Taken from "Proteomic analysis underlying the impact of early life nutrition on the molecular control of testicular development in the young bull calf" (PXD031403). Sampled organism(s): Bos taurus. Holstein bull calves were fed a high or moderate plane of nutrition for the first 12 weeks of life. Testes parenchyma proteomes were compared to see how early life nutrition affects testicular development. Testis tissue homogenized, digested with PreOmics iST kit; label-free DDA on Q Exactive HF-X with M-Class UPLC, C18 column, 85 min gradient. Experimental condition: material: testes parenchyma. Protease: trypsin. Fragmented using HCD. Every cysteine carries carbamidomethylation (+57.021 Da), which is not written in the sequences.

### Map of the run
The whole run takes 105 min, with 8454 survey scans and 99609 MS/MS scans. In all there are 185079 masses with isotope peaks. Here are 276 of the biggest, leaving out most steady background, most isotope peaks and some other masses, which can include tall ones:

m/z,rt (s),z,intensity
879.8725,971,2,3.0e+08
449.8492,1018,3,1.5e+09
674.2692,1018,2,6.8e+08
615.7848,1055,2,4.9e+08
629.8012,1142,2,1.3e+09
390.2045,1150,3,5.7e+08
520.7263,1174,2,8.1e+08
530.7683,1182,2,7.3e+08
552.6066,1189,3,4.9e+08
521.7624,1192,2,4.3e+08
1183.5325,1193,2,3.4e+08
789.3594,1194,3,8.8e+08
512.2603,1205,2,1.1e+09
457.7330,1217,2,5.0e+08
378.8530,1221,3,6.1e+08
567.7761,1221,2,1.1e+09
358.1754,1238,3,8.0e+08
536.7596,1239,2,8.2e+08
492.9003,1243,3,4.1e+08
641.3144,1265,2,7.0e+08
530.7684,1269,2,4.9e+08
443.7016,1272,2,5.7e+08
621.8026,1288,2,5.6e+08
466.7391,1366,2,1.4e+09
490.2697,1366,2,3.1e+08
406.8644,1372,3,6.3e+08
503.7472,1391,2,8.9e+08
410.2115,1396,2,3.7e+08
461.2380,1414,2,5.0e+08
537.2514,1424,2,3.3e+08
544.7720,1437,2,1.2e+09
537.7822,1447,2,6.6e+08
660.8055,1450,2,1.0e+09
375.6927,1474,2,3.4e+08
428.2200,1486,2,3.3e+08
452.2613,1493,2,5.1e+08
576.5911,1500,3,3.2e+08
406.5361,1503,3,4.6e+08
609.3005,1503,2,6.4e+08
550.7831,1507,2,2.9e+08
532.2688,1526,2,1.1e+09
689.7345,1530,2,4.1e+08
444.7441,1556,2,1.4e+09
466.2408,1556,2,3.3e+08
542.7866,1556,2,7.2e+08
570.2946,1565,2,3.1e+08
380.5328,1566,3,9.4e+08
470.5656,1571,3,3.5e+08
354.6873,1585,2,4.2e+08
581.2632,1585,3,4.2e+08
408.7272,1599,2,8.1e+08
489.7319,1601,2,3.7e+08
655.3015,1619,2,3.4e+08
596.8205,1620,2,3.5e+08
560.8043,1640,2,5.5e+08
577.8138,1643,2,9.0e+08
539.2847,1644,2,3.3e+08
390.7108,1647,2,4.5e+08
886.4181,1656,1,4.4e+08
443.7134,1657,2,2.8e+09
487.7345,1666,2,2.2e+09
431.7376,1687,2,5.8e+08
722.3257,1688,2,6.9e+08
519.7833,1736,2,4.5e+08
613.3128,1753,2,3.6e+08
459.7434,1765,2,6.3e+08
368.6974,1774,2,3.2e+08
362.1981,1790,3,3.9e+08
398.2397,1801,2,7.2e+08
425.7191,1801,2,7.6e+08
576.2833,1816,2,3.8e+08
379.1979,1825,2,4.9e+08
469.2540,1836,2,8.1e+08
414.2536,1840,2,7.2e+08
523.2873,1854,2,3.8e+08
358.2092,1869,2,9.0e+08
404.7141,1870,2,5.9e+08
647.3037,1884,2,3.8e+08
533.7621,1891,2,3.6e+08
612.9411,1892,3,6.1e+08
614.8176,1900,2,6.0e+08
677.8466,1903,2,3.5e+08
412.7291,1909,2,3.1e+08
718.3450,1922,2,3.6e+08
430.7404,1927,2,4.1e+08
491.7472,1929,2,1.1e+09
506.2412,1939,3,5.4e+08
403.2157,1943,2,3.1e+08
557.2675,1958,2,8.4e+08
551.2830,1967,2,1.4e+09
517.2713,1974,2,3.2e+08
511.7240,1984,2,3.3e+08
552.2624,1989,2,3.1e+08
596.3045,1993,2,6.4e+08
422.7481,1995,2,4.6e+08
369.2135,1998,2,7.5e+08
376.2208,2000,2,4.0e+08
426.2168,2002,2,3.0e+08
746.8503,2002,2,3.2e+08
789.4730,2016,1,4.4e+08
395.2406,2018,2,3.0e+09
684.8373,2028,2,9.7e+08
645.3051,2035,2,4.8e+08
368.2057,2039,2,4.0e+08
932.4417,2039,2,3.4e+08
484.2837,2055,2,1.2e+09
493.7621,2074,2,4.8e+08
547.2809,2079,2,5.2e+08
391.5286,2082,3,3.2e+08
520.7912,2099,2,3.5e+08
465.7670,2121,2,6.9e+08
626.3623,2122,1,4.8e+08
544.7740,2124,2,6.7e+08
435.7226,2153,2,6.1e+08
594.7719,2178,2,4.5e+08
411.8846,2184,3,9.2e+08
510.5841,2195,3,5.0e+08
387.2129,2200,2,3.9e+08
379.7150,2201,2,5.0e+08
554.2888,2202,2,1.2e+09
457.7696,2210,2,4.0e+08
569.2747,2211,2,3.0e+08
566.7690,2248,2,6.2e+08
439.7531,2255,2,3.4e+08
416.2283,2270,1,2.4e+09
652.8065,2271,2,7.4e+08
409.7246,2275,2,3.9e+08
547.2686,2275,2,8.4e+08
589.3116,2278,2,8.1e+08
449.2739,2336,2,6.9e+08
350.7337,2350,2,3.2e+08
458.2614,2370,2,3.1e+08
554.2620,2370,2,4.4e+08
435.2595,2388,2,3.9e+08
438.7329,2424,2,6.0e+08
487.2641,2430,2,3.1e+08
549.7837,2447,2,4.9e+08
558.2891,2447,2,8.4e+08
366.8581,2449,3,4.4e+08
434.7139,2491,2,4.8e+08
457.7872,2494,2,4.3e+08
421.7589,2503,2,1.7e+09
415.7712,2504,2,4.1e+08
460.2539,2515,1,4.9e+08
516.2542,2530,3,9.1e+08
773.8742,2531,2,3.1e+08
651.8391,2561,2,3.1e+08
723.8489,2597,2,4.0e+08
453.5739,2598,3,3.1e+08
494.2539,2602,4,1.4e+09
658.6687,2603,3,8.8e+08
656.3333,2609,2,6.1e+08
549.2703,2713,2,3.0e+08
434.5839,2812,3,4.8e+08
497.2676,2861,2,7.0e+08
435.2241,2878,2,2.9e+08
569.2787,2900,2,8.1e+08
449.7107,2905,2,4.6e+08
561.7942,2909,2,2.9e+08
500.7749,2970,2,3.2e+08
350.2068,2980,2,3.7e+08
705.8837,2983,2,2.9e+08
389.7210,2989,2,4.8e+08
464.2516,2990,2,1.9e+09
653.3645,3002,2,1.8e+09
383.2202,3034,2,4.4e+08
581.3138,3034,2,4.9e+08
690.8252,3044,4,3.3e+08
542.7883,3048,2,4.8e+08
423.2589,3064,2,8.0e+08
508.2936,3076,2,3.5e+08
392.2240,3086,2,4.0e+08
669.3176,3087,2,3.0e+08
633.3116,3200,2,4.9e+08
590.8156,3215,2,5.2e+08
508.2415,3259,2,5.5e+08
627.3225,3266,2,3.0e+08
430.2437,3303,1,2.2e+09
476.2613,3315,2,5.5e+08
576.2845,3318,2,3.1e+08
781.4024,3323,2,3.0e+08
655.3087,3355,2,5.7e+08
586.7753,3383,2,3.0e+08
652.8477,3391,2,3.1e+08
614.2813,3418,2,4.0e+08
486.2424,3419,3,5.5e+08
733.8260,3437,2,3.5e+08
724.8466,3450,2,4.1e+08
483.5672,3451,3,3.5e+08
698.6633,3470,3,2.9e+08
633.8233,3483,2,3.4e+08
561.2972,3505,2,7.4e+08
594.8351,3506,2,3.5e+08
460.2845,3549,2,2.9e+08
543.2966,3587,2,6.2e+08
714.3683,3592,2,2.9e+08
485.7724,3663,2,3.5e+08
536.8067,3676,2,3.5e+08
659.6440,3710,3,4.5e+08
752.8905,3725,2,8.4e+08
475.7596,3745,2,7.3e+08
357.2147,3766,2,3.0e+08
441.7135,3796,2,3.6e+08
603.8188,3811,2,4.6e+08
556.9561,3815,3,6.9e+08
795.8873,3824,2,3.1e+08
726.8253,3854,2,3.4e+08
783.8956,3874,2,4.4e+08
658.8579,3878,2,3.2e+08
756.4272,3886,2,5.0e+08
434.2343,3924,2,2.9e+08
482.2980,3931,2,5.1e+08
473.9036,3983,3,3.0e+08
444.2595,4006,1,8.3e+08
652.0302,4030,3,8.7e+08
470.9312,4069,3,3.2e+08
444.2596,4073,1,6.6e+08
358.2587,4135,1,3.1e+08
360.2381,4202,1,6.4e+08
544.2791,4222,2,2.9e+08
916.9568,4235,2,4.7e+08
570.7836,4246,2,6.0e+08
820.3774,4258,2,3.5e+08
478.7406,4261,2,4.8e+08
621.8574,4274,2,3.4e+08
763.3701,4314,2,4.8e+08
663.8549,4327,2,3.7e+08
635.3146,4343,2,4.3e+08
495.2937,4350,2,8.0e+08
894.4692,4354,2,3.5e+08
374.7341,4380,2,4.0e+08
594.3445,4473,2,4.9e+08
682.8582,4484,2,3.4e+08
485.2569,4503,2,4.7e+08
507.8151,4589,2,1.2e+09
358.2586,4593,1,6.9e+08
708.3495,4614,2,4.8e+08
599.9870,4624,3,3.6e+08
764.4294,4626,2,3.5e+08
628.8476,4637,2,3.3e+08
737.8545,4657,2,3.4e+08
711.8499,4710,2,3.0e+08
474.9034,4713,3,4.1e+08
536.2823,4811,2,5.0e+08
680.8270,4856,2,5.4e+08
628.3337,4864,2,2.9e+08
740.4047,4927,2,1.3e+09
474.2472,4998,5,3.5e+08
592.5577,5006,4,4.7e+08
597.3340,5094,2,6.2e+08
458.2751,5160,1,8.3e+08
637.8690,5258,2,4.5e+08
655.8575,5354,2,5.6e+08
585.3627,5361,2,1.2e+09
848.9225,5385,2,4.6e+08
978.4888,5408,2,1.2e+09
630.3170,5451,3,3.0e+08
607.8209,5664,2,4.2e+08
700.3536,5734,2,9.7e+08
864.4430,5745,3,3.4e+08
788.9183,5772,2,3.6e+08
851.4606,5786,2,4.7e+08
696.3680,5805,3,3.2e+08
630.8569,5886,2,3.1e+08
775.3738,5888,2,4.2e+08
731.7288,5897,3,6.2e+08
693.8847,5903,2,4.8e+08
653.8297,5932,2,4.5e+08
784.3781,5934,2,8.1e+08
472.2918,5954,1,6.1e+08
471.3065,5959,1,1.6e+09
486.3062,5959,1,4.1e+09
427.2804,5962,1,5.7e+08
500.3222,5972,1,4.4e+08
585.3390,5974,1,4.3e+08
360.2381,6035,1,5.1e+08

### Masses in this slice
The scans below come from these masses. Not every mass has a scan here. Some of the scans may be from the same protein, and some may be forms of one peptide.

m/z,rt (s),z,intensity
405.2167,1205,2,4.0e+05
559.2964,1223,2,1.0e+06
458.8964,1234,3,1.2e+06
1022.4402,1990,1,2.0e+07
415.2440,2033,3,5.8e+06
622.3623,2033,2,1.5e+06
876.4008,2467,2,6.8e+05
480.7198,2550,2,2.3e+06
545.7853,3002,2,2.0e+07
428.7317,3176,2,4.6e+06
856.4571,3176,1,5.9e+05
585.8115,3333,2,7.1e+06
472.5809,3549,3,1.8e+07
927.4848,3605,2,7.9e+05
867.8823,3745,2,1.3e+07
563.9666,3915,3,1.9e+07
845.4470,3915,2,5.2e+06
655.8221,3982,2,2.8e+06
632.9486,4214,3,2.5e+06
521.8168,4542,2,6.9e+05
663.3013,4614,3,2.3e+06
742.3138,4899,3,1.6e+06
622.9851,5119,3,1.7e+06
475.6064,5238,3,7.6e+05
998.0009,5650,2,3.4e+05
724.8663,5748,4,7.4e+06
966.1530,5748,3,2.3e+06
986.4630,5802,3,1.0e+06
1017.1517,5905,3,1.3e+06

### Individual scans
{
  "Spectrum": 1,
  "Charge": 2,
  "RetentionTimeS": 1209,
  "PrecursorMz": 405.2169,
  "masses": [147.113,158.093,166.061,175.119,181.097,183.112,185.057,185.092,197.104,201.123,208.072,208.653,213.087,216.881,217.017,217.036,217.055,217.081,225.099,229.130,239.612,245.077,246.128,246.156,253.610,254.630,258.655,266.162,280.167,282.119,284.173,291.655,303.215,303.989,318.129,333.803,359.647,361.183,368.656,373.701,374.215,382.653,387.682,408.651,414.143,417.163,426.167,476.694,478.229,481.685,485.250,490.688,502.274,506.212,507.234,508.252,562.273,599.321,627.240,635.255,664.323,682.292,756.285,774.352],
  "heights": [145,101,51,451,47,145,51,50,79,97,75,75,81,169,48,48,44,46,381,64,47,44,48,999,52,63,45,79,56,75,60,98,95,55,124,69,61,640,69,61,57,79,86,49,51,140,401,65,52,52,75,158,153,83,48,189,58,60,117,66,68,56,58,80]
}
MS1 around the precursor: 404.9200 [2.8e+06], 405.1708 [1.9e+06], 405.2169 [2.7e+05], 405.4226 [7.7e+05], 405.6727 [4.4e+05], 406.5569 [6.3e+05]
Fragment annotation: 158.093 y1-NH3, 175.119 y1, 183.112 a2, 229.130 y2-NH3, 246.156 y2, 280.167 a3, 291.655 y5-NH3 2+, 374.215 y3, 485.250 y4-NH3, 502.274 y4, 599.321 y5
Shortlist:
1. [Acetyl]-APPQQAR (prob. 0.99)

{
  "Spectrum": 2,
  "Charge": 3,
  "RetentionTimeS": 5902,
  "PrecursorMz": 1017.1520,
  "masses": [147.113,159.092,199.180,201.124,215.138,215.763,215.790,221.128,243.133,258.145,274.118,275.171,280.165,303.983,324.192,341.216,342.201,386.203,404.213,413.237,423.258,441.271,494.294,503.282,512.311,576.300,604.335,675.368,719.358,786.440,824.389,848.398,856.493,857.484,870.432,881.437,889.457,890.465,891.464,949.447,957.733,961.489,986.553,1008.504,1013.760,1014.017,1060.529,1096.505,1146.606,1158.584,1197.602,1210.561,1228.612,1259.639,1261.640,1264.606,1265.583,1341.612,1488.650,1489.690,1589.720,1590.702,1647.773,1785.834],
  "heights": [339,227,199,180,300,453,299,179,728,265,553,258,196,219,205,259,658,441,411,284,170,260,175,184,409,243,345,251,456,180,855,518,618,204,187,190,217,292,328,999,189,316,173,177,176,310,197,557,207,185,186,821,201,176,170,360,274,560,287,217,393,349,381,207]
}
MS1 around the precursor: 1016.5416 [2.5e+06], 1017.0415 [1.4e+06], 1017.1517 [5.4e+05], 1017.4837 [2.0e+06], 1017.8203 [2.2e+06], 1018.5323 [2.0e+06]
Fragment annotation: 147.113 y1, 201.124 int VT, 215.138 a2, 243.133 b2, 258.145 y2-NH3, 275.171 y2, 324.192 b3-H2O, 342.201 b3, 386.203 y3-H2O, 404.213 y3, 423.258 b4-H2O, 441.271 b4, 494.294 b5-H2O, 503.282 y4, 512.311 b5, 604.335 y5, 675.368 b6, 719.358 y6, 848.398 y7, 949.447 y8, 1096.505 y9, 1210.561 y10, 1264.606 b12, 1341.612 y11, 1488.650 y12, 1589.720 y13, 1785.834 y15
Shortlist:
1. ELVVAYGTTENSPVTFMNFTEDTVEQK (prob. 0.99)

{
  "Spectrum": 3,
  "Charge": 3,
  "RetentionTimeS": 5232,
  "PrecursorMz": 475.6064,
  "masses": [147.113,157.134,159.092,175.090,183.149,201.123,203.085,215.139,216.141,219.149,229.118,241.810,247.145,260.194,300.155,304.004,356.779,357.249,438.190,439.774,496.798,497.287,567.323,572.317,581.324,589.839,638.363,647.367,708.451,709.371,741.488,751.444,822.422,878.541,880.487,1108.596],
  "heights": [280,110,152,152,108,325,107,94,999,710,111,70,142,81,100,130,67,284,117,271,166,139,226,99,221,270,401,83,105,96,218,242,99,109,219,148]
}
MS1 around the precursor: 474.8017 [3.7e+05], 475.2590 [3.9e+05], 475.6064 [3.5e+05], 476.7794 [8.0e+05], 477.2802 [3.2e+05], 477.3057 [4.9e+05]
Fragment annotation: 147.113 y1, 159.092 imm(W), 215.139 int IT, 219.149 a2, 247.145 b2, 260.194 y2, 357.249 y3, 438.190 int WNH, 439.774 y8 2+, 496.798 y9 2+, 581.324 y10-NH3 2+, 589.839 y10 2+, 741.488 y7, 878.541 y8
Shortlist:
1. FVWNHGITLPLK (prob. 0.99)
Another precursor seems to contribute: MALDIEIATYRK, charge 3, m/z 475.26; its peaks: 203.085 b2, 567.323 y4, 638.363 y5, 751.444 y6, 880.487 y7, 1108.596 y9

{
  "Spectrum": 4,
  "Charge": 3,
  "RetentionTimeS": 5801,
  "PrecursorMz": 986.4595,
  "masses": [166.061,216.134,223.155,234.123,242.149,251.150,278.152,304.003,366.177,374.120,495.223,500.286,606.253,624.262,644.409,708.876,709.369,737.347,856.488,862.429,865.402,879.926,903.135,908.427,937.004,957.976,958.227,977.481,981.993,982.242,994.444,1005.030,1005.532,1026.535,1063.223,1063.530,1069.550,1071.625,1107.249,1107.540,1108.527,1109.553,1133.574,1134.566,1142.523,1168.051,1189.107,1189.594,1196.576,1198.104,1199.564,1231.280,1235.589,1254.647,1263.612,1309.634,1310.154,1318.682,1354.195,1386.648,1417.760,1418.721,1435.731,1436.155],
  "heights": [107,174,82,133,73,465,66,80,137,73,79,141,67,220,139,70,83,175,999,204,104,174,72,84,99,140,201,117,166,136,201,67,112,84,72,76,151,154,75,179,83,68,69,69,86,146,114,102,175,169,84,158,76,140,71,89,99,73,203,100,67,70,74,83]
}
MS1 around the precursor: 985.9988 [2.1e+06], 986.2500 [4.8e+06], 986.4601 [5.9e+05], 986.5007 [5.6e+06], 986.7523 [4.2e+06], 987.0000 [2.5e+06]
Fragment annotation: 278.152 y2, 606.253 b7-NH3, 879.926 y15 2+, 908.427 y16 2+, 957.976 y17 2+, 1142.523 b12, 1168.051 y21 2+, 1196.576 y22 2+, 1199.564 b13, 1263.612 y10
Shortlist:
1. GPEGPQGP[Oxidation]P[Oxidation]GHVGP[Oxidation]P[Oxidation]GPDECEILDIIMK (prob. 0.15)
2. GPEGPQGP[Oxidation]P[Oxidation]GHVGPP[Oxidation]GP[Oxidation]DECEILDIIMK (prob. 0.15)
The doubt is over which residue is modified.

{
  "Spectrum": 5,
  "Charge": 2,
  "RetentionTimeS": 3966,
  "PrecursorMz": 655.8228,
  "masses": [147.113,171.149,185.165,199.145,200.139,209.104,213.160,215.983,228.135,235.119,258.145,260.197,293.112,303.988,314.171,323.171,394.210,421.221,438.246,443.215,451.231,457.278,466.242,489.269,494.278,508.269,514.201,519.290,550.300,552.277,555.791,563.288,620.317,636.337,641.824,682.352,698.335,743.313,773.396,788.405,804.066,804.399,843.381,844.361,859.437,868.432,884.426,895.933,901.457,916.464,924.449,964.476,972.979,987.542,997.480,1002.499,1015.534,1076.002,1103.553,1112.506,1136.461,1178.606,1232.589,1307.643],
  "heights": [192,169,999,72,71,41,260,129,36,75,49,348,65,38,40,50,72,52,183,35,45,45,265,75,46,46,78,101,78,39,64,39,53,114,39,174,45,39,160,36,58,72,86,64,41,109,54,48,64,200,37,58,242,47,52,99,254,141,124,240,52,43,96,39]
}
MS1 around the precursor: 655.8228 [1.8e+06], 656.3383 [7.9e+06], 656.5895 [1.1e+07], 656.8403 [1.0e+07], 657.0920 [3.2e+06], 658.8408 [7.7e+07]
Fragment annotation: 171.149 a2, 199.145 b2, 314.171 b3, 443.215 b4, 519.290 y5, 682.352 y6, 868.432 y7, 997.480 y8, 1112.506 y9
Shortlist:
1. VVDEWYSLSGR (prob. 0.90)
Another precursor seems to contribute: LVSGIAHPGPAAGVYETTQHFNDIK, charge 4, m/z 656.34; its peaks: 147.113 y1, 213.160 b2, 260.197 y2, 489.269 y4, 636.337 y5, 773.396 y6, 901.457 y7, 1002.499 y8, 1103.553 y9, 1232.589 y10

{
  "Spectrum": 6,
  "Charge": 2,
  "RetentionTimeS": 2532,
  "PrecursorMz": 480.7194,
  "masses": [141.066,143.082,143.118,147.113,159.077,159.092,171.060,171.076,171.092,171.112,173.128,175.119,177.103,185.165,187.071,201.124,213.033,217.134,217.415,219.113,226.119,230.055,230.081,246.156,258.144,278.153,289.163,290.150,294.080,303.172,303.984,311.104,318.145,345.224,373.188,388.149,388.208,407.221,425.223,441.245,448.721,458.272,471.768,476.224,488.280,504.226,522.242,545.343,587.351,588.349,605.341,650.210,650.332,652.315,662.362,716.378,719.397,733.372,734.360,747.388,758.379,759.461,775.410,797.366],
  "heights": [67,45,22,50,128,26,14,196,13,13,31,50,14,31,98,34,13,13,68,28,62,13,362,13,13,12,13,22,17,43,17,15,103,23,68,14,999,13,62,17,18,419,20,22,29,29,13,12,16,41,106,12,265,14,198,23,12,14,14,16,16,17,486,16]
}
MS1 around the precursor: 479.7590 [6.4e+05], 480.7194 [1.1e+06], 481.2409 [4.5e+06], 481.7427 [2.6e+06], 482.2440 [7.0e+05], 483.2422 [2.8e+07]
Fragment annotation: 147.113 y1, 278.153 y2, 311.104 b2, 425.223 y3, 448.721 prec-CH4SO 2+, 650.332 y5, 733.372 y6-CH4SO, 797.366 y6
Shortlist:
1. YM[Oxidation]PQFMK (prob. 0.90)

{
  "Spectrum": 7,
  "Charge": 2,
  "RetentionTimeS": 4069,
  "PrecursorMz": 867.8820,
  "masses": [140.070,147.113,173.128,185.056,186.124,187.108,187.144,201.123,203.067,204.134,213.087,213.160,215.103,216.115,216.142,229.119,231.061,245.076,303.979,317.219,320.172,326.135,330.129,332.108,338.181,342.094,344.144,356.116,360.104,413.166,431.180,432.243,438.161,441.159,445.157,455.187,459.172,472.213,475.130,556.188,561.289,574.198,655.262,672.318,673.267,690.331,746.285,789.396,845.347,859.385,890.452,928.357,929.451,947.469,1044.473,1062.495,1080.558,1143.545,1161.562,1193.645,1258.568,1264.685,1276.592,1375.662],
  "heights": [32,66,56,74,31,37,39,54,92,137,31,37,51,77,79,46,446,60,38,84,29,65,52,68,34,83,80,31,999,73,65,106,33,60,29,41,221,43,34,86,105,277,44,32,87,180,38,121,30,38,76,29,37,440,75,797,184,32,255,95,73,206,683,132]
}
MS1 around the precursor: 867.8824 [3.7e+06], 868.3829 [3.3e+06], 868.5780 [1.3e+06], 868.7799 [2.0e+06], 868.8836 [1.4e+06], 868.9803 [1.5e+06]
Fragment annotation: no assignments
Shortlist: unknown

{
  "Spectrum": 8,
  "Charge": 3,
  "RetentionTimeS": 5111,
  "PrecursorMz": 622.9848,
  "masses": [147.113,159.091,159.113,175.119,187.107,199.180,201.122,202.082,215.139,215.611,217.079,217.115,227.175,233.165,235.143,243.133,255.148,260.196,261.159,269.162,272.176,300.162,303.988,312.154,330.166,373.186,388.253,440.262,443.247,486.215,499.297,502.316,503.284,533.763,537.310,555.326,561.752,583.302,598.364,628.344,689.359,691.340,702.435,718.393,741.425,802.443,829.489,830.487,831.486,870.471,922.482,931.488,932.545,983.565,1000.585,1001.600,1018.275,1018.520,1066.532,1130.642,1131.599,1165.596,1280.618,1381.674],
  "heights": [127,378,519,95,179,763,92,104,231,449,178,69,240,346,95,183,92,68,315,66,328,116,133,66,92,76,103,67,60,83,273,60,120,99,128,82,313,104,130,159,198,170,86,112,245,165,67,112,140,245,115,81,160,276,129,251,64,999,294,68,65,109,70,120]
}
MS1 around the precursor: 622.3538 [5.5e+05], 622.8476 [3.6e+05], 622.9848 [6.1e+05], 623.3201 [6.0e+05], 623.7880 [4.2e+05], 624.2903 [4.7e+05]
Fragment annotation: 147.113 y1, 159.091 imm(W), 159.113 a2, 187.107 b2, 202.082 int GSG, 260.196 y2, 269.162 y5-H2O 2+, 312.154 int ITD-H2O, 330.166 int ITD, 373.186 b3, 533.763 y10 2+, 537.310 y5-H2O, 555.326 y5, 583.302 y11 2+, 691.340 y13 2+, 718.393 y6, 922.482 y8, 1066.532 y10, 1165.596 y11, 1280.618 y12, 1381.674 y13
Shortlist:
1. SVWITDVGSGFYGHTIK (prob. 0.99)
Another precursor seems to contribute: LISELWDAGIK, charge 2, m/z 622.85; its peaks: 227.175 b2, 388.253 y4, 443.247 b4, 503.284 y5, 689.359 y6, 802.443 y7, 931.488 y8, 1018.520 y9, 1131.599 y10

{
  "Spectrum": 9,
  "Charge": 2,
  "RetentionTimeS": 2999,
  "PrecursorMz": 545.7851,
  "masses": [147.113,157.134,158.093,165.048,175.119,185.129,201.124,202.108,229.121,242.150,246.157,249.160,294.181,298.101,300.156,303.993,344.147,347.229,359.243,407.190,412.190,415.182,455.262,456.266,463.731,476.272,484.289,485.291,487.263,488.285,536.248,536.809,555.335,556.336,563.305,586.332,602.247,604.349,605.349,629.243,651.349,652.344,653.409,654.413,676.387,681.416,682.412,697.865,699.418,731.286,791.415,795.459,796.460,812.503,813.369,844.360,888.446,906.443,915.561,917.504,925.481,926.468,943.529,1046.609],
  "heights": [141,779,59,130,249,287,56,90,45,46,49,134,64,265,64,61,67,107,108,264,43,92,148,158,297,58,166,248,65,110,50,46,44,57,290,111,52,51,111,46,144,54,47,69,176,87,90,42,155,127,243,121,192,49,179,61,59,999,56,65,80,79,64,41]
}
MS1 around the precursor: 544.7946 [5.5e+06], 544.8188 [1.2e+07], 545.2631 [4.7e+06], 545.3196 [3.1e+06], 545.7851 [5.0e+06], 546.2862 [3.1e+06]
Fragment annotation: 147.113 y1, 157.134 a2, 185.129 b2, 201.124 int IS, 300.156 b3, 344.147 int LDD, 347.229 y3, 415.182 b4, 476.272 y4, 563.305 y5, 676.387 y6, 791.415 y7, 813.369 b8-H2O, 906.443 y8
Shortlist:
1. ALDDISESIK (prob. 0.99)
Another precursor seems to contribute: LQM[Oxidation]EAPHIIVGTPGR, charge 3, m/z 545.63; its peaks: 175.119 y1, 242.150 b2, 487.263 y5, 586.332 y6, 699.418 y7, 812.503 y8, 1046.609 y10

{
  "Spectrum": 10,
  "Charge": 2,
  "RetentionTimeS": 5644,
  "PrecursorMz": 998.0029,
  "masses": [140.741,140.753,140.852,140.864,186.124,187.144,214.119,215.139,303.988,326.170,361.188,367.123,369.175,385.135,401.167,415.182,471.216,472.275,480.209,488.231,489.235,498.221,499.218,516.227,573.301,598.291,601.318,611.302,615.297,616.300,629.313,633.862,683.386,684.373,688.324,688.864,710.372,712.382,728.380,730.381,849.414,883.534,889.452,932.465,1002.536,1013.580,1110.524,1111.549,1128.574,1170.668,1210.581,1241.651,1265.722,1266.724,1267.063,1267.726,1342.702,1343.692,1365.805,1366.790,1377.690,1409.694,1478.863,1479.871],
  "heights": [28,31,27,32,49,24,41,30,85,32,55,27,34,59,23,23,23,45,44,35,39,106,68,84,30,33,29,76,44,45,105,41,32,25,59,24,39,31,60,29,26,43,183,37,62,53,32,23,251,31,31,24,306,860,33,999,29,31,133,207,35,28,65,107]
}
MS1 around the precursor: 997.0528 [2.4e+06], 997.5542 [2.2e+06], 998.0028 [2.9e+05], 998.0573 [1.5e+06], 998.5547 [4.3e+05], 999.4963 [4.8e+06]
Fragment annotation: 186.124 a2, 214.119 b2, 361.188 b3, 573.301 y6, 688.324 y7, 849.414 b7-H2O, 932.465 y9, 1111.549 y11-NH3, 1128.574 y11, 1241.651 y12, 1342.702 y13
Shortlist:
1. NVFYETLPVMIN[Deamidated]GNGPTK (prob. 0.75)

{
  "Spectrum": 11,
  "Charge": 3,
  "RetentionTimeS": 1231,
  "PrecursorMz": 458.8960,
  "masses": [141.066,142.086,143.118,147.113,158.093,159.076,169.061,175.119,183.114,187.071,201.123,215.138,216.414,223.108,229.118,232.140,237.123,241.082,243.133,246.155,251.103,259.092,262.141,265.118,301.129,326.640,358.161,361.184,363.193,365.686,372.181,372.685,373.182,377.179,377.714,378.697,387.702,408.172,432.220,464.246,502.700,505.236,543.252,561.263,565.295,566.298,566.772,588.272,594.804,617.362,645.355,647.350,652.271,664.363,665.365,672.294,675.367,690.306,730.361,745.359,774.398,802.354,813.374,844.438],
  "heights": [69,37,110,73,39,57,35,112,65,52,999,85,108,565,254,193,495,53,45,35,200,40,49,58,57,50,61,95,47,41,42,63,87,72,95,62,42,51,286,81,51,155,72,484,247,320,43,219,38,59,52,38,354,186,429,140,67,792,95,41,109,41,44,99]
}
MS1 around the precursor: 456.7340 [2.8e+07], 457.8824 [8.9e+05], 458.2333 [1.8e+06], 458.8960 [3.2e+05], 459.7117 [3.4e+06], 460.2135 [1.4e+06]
Fragment annotation: 147.113 y1, 159.076 a2, 169.061 b2-H2O, 187.071 b2, 262.141 y2, 358.161 b7 2+, 363.193 y3, 365.686 y7-NH3 2+, 594.804 y11 2+, 730.361 y7-NH3, 802.354 b8, 844.438 y8
Shortlist:
1. ADSEKPSSIPTDK (prob. 0.55)

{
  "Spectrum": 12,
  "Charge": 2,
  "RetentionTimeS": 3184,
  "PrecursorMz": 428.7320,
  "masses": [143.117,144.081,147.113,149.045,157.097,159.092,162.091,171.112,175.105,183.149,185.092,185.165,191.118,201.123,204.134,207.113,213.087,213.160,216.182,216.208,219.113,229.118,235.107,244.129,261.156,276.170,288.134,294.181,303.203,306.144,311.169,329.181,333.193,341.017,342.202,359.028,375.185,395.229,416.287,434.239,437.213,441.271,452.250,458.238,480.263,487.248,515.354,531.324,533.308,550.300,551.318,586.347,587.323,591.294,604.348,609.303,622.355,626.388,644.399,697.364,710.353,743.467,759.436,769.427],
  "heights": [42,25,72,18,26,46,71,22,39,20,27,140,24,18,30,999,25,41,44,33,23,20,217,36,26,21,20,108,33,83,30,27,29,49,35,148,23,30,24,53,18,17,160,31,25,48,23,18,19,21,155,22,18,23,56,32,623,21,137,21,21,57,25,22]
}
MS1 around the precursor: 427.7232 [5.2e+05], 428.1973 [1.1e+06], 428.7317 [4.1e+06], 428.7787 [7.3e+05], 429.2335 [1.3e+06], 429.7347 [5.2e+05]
Fragment annotation: 143.117 int AV-CO, 147.113 y1, 157.097 int VG, 171.112 int AV, 191.118 int FA-CO, 207.113 a2, 219.113 int FA, 235.107 b2, 276.170 y2-H2O, 288.134 b3-H2O, 294.181 y2, 306.144 b3, 329.181 int AVGT, 395.229 y3, 434.239 y4-H2O, 452.250 y4, 533.308 y5-H2O, 551.318 y5, 604.348 y6-H2O, 622.355 y6, 710.353 b7, 769.427 y7
Shortlist:
1. SFAVGTFK (prob. 0.99)
Another precursor seems to contribute: IVEVLVGK, charge 2, m/z 428.78; its peaks: 204.134 y2, 213.160 b2, 303.203 y3, 342.202 b3, 416.287 y4, 441.271 b4, 515.354 y5, 644.399 y6, 743.467 y7

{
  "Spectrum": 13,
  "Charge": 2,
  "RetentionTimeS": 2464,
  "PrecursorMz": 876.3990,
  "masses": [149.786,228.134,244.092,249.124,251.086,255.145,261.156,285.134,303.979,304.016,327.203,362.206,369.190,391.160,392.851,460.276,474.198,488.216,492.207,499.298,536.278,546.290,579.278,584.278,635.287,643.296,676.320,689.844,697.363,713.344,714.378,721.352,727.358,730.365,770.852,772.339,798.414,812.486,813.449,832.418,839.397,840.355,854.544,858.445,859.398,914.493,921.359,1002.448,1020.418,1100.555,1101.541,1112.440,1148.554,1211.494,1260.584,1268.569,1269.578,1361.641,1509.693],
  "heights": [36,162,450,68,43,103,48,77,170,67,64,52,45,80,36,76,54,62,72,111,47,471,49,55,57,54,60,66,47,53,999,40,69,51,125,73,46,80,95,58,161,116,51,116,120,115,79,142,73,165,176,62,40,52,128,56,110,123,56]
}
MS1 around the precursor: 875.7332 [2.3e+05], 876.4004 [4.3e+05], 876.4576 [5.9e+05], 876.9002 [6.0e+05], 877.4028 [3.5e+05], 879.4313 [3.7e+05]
Fragment annotation: 244.092 b2, 249.124 int FT, 261.156 y2, 362.206 y3, 391.160 b3, 474.198 b4-H2O, 492.207 b4, 546.290 y5, 714.378 y7, 813.449 y8, 914.493 y9, 1020.418 b9-H2O, 1100.555 y11, 1260.584 y12, 1361.641 y13
Shortlist:
1. DQFTCGETVPAPSTNK (prob. 0.99)

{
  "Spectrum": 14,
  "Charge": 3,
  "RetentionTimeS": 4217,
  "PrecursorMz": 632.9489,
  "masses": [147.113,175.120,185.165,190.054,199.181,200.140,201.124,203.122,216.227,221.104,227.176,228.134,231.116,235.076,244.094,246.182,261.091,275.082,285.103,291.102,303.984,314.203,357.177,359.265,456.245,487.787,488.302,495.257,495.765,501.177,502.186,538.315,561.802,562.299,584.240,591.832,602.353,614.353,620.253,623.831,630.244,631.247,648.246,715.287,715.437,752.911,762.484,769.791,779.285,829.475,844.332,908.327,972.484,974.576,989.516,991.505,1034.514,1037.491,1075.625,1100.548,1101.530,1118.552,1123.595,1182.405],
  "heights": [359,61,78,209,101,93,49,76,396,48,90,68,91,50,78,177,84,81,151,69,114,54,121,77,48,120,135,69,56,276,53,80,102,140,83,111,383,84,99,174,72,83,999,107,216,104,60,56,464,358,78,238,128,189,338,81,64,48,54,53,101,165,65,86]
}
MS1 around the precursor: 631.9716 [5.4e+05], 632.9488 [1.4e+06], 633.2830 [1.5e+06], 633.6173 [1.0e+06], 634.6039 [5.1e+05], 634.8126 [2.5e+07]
Fragment annotation: 147.113 y1, 200.140 int NL-CO, 221.104 b2-CH4SO, 228.134 int NL, 235.076 int M[Oxidation]S, 244.094 int NE, 246.182 y2, 261.091 int ME, 275.082 int CN, 285.103 b2, 357.177 int LNE, 359.265 y3, 456.245 int NELV, 488.302 y4, 495.257 y8 2+, 501.177 b4, 602.353 y5, 620.253 a5, 648.246 b5, 715.287 b6-CH4SO, 715.437 y6, 769.791 b12 2+, 779.285 b6, 829.475 y7, 844.332 b7-CH4SO, 908.327 b7, 972.484 y8-NH3, 989.516 y8, 1100.548 y9-H2O, 1101.530 y9-NH3, 1118.552 y9, 1182.405 b9
Shortlist:
1. HM[Oxidation]SEFMECNLNELVK (prob. 0.99)

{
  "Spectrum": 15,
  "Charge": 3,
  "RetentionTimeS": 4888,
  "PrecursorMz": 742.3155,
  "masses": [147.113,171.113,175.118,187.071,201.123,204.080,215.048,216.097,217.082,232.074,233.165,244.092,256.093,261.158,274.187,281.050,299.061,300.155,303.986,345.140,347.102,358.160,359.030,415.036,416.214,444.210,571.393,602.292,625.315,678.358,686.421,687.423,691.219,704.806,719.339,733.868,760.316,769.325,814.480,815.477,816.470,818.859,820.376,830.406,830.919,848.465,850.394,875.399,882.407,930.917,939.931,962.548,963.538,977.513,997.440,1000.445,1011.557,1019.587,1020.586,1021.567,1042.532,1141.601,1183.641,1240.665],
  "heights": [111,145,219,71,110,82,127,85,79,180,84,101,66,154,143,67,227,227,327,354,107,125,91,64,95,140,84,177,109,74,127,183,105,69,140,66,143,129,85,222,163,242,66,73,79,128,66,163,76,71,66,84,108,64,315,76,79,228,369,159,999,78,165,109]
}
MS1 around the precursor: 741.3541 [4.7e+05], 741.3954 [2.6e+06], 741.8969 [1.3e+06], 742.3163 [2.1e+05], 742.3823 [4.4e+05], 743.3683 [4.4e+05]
Fragment annotation: 147.113 y1, 204.080 a2, 232.074 b2, 261.158 y3, 347.102 b3, 358.160 int DEL, 704.806 y12 2+, 719.339 y7, 760.316 y13-H2O 2+, 769.325 y13 2+, 818.859 y14 2+, 875.399 y15 2+, 882.407 y8, 930.917 y16-H2O 2+, 939.931 y16 2+, 997.440 y17 2+
Shortlist:
1. ACDELVEEMEHYGQWSGGK (prob. 0.99)

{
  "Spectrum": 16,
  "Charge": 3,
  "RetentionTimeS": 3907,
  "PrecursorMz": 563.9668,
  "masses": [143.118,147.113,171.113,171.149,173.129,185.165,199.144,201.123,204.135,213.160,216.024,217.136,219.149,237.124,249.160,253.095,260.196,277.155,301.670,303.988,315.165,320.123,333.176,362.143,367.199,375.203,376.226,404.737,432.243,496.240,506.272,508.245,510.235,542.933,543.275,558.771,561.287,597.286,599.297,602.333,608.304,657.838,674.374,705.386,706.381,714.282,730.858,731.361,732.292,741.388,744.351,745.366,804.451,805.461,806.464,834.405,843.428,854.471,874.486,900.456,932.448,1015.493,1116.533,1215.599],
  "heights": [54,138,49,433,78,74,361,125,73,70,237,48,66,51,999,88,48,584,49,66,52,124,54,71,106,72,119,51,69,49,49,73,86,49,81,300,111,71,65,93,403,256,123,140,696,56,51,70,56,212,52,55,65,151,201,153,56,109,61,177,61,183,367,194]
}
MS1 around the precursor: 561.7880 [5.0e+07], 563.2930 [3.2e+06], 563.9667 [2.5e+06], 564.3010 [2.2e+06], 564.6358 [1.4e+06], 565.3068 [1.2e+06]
Fragment annotation: 147.113 y1, 171.149 int VV-CO, 173.129 int VT-CO, 185.165 int LV-CO, 199.144 int VV, 201.123 int VT, 213.160 int LV, 249.160 a2, 277.155 b2, 367.199 y3, 376.226 b3, 496.240 y4, 508.245 y9 2+, 558.771 y10 2+, 599.297 y11-H2O 2+, 608.304 y11 2+, 657.838 y12 2+, 706.381 y6, 843.428 y7, 900.456 y8, 1015.493 y9, 1116.533 y10, 1215.599 y11
Shortlist:
1. YLVVVTDGHPLEGYK (prob. 0.99)
Another precursor seems to contribute: IREVADGLCLEVEGK, charge 3, m/z 563.30; its peaks: 204.135 y2, 333.176 y3, 432.243 y4, 561.287 y5, 674.374 y6, 741.388 b7, 834.405 y7, 854.471 b8

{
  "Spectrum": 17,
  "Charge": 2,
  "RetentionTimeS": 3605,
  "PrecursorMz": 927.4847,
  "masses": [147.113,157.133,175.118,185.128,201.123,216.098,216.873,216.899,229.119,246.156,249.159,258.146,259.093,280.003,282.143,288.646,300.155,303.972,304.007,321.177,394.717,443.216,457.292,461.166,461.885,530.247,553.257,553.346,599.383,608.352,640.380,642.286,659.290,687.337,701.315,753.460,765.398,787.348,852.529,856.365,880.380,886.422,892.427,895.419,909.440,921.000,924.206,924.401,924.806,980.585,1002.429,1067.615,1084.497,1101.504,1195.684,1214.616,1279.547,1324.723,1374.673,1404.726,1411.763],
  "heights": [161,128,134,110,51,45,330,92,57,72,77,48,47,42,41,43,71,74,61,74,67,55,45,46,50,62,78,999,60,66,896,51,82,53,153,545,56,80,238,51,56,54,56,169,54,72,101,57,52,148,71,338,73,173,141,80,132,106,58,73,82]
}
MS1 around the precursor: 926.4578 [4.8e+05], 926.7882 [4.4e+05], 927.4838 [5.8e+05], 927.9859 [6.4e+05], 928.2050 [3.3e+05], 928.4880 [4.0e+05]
Fragment annotation: 157.133 a2, 175.118 y1, 185.128 b2, 201.123 int IS, 216.098 int QS, 246.156 y2, 259.093 int EE, 282.143 int SPP, 443.216 b4, 530.247 b5, 553.346 y5, 640.380 y6, 659.290 b6, 753.460 y7, 787.348 b7, 852.529 y8, 856.365 b8-H2O, 980.585 y9, 1002.429 b9, 1067.615 y10, 1084.497 b10-NH3, 1101.504 b10, 1195.684 y11, 1324.723 y12, 1411.763 y13
Shortlist:
1. ALEESEQSQVISPPLAR (prob. 0.99)

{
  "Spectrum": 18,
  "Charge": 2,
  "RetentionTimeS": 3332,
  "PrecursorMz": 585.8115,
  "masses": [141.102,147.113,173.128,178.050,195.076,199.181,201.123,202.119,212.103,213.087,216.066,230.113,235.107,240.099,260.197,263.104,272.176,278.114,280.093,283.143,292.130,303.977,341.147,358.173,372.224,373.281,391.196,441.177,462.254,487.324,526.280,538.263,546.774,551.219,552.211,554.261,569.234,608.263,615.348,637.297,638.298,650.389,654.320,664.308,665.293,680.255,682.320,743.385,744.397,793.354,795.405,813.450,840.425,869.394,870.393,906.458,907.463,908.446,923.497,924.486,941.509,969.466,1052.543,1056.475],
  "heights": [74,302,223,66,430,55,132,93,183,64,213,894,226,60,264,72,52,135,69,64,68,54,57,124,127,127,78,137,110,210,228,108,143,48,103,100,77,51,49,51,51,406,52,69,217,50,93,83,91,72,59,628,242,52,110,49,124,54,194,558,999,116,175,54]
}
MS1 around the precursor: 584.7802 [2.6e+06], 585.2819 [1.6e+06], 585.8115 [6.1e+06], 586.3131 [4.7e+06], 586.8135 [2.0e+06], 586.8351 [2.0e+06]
Fragment annotation: 147.113 y1, 202.119 a2, 212.103 b2-H2O, 213.087 b2-NH3, 230.113 b2, 260.197 y2, 278.114 int YN, 292.130 int QY, 341.147 b3-NH3, 358.173 b3, 373.281 y3, 391.196 int YNI, 441.177 int YYN, 487.324 y4, 554.261 int YYNI, 569.234 int QYYN, 650.389 y5, 813.450 y6, 924.486 y7-NH3, 941.509 y7, 1052.543 y8-NH3
Shortlist:
1. TQQYYNILK (prob. 0.99)

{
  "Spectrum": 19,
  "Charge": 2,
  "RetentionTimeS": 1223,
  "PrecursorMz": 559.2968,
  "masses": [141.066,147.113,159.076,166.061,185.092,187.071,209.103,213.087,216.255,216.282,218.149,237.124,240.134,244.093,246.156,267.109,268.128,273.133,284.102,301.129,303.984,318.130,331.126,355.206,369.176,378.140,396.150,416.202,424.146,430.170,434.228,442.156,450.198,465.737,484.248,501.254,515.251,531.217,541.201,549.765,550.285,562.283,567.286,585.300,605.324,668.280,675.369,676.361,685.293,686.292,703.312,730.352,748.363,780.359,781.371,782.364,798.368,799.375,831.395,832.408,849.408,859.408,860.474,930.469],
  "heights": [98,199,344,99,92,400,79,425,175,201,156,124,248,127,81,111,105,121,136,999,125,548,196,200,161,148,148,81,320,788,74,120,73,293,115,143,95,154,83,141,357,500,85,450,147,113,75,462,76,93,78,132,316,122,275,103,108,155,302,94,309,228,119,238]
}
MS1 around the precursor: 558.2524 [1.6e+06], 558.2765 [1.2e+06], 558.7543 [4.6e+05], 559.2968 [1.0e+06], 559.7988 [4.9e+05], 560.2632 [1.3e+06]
Fragment annotation: 147.113 y1, 218.149 y2, 550.285 prec-H2O 2+, 605.324 y6, 676.361 y7, 860.474 y9
Shortlist:
1. QEAIATAQSAK (prob. 0.90)

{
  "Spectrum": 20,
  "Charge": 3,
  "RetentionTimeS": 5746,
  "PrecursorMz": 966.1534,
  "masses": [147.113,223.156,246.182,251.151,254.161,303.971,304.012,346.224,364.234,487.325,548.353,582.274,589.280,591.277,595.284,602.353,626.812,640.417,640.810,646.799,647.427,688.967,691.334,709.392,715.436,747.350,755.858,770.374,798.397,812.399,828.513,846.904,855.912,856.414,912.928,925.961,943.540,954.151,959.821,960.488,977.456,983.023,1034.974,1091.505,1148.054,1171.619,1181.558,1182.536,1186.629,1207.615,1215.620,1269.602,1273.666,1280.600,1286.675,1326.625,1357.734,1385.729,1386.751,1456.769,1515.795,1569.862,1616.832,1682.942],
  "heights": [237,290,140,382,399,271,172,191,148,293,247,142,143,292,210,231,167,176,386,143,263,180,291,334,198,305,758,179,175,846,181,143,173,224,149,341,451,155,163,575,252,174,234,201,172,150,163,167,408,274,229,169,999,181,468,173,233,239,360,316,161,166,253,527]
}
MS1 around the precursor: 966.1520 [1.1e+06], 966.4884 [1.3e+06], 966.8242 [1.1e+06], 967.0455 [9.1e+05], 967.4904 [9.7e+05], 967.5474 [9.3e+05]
Fragment annotation: 147.113 y1, 246.182 y2, 254.161 b2, 487.325 y4, 582.274 b10-H2O 2+, 591.277 b10 2+, 595.284 b5, 602.353 y5, 640.810 b11 2+, 691.334 b12 2+, 715.436 y6, 747.350 b13-NH3 2+, 755.858 b13 2+, 812.399 b14 2+, 828.513 y7, 846.904 b15-H2O 2+, 855.912 b15 2+, 856.414 b15 2+ M+1, 912.928 b16 2+, 943.540 y8, 960.488 prec-NH3 3+, 977.456 b17 2+, 1034.974 b18 2+, 1091.505 b19 2+, 1148.054 b20 2+, 1181.558 b10, 1186.629 y10, 1269.602 b22 2+, 1273.666 y11, 1280.600 b11, 1386.751 y12, 1515.795 y13, 1616.832 y14
Shortlist:
1. PRPEDKDDLDVTELSNEDLLDQLVK (prob. 0.99)

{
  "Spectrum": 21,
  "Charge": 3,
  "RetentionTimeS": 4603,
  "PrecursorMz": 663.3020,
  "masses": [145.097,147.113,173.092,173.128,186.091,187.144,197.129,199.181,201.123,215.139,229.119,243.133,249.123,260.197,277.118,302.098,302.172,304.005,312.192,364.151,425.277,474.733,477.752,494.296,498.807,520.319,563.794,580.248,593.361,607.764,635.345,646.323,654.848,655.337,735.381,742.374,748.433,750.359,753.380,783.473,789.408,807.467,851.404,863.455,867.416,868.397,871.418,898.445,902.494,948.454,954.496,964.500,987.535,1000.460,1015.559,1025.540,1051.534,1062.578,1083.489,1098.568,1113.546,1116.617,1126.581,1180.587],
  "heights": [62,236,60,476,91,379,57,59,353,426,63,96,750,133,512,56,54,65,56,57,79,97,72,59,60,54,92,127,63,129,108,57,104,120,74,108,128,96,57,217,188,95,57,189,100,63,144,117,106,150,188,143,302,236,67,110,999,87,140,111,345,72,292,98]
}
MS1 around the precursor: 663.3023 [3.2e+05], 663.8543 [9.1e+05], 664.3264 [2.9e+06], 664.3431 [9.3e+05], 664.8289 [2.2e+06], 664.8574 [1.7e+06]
Fragment annotation: 474.733 y9 2+, 580.248 y5, 750.359 y7, 851.404 y8, 948.454 y9
Shortlist:
1. EM[Oxidation]FPFEAATPTGISASCR (prob. 0.60)

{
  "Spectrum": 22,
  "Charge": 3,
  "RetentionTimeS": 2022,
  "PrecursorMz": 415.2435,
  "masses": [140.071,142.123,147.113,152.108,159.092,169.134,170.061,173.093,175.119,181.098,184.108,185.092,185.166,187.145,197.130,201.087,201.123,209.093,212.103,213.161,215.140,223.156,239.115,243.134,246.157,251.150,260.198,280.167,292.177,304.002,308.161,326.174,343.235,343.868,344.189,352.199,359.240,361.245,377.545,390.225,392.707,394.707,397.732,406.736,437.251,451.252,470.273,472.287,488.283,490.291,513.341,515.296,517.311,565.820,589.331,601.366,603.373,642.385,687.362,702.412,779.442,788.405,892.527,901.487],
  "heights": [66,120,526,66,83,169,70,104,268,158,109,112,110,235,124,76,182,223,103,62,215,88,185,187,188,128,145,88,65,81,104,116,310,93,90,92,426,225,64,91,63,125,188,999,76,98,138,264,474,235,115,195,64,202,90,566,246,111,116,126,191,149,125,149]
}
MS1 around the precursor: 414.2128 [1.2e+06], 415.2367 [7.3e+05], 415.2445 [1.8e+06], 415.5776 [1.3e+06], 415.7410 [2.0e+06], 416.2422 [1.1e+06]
Fragment annotation: 147.113 y1, 187.145 a2, 197.130 b2-H2O, 215.140 b2, 343.235 y3, 343.868 y9 3+, 352.199 b3, 390.225 y7 2+, 394.707 b7 2+, 451.252 b8 2+, 513.341 y5, 515.296 y9 2+, 565.820 y10 2+, 642.385 y6, 779.442 y7, 788.405 b7, 892.527 y8, 901.487 b8
Shortlist:
1. LTHLHEGLPVK (prob. 0.99)

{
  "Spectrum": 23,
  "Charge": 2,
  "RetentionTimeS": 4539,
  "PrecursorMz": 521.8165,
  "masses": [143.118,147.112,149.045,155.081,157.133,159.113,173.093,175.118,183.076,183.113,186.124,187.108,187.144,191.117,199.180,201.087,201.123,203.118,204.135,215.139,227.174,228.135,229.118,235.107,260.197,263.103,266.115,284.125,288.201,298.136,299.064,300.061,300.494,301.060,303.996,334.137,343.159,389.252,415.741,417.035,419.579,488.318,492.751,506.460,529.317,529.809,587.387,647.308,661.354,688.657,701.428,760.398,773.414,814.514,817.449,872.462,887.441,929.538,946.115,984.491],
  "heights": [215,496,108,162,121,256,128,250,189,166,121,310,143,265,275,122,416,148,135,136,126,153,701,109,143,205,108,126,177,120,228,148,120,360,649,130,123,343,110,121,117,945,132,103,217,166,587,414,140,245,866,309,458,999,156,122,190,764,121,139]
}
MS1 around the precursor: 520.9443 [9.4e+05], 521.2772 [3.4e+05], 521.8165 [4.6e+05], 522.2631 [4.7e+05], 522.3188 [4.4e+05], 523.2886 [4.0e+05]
Fragment annotation: 175.118 y1, 201.123 a2, 229.118 b2, 288.201 y2, 343.159 int DLN, 389.252 y3, 488.318 y4, 587.387 y5, 701.428 y6, 814.514 y7, 929.538 y8
Shortlist:
1. IDLNVVTLR (prob. 0.99)

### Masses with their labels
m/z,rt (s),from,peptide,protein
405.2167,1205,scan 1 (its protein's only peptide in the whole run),[Acetyl]-APPQQAR,MRNIP (rests on one peptide)
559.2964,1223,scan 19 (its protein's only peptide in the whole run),QEAIATAQSAK,DPH1 (rests on one peptide)
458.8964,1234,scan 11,ADSEKPSSIPTDK (uncertain),"PLOD2, if the peptide is right"
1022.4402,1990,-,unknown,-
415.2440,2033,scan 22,LTHLHEGLPVK,PLOD2
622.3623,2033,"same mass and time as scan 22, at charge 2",LTHLHEGLPVK,PLOD2
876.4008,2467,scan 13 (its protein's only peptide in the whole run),DQFTCGETVPAPSTNK,DPH3 (rests on one peptide)
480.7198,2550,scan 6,YM[Oxidation]PQFMK,REXO2
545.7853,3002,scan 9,ALDDISESIK,REXO2
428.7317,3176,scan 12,SFAVGTFK,ACADVL
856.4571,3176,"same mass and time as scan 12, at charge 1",SFAVGTFK,ACADVL
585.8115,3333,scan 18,TQQYYNILK,ACSF2
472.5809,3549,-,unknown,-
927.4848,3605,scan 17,ALEESEQSQVISPPLAR,TMPO
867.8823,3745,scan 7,unknown,-
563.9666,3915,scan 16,YLVVVTDGHPLEGYK,COL6A1
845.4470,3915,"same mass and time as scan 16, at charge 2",YLVVVTDGHPLEGYK,COL6A1
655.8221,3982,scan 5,VVDEWYSLSGR,TOLLIP
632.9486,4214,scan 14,HM[Oxidation]SEFMECNLNELVK,PSMA1
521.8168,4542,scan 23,IDLNVVTLR,NEMP1
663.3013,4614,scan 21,EM[Oxidation]FPFEAATPTGISASCR (uncertain),"TMPO, if the peptide is right"
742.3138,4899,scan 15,ACDELVEEMEHYGQWSGGK,PLOD2
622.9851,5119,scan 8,SVWITDVGSGFYGHTIK,NHLRC3
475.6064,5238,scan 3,FVWNHGITLPLK,Transcription initiation factor TFIID subunit 7 (A0AAA9S481)
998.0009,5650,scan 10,NVFYETLPVMIN[Deamidated]GNGPTK (uncertain),"PLOD2, if the peptide is right"
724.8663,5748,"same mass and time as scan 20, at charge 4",PRPEDKDDLDVTELSNEDLLDQLVK,TMPO
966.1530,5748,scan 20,PRPEDKDDLDVTELSNEDLLDQLVK,TMPO
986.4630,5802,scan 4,GPEGPQGP[Oxidation]P[Oxidation]GHVGP[Oxidation]P[Oxidation]GPDECEILDIIMK (only a guess),"COL6A1, if the peptide is right"
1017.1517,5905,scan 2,ELVVAYGTTENSPVTFMNFTEDTVEQK,ACSF2

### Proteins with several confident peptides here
- Scans 2 and 18: 2 peptides of Medium-chain acyl-CoA ligase ACSF2, mitochondrial (ACSF2, Q17QJ1). These scans cover residues 183-191 and 403-429 of its 615 residues.
- Scans 6 and 9: 2 peptides of Oligoribonuclease, mitochondrial (REXO2, A2VE52). These scans cover residues 154-160 and 196-205 of its 237 residues.
- Scans 15 and 22: 2 peptides of Procollagen-lysine,2-oxoglutarate 5-dioxygenase 2 (PLOD2, A7MB83). These scans cover residues 600-618 and 739-749 of its 762 residues. Scans 10 and 11 may belong here too.
- Scans 17 and 20: 2 peptides of Thymopoietin (TMPO, F1MCA8). These scans cover residues 102-126 and 355-371 of its 652 residues. Scan 21 may belong here too.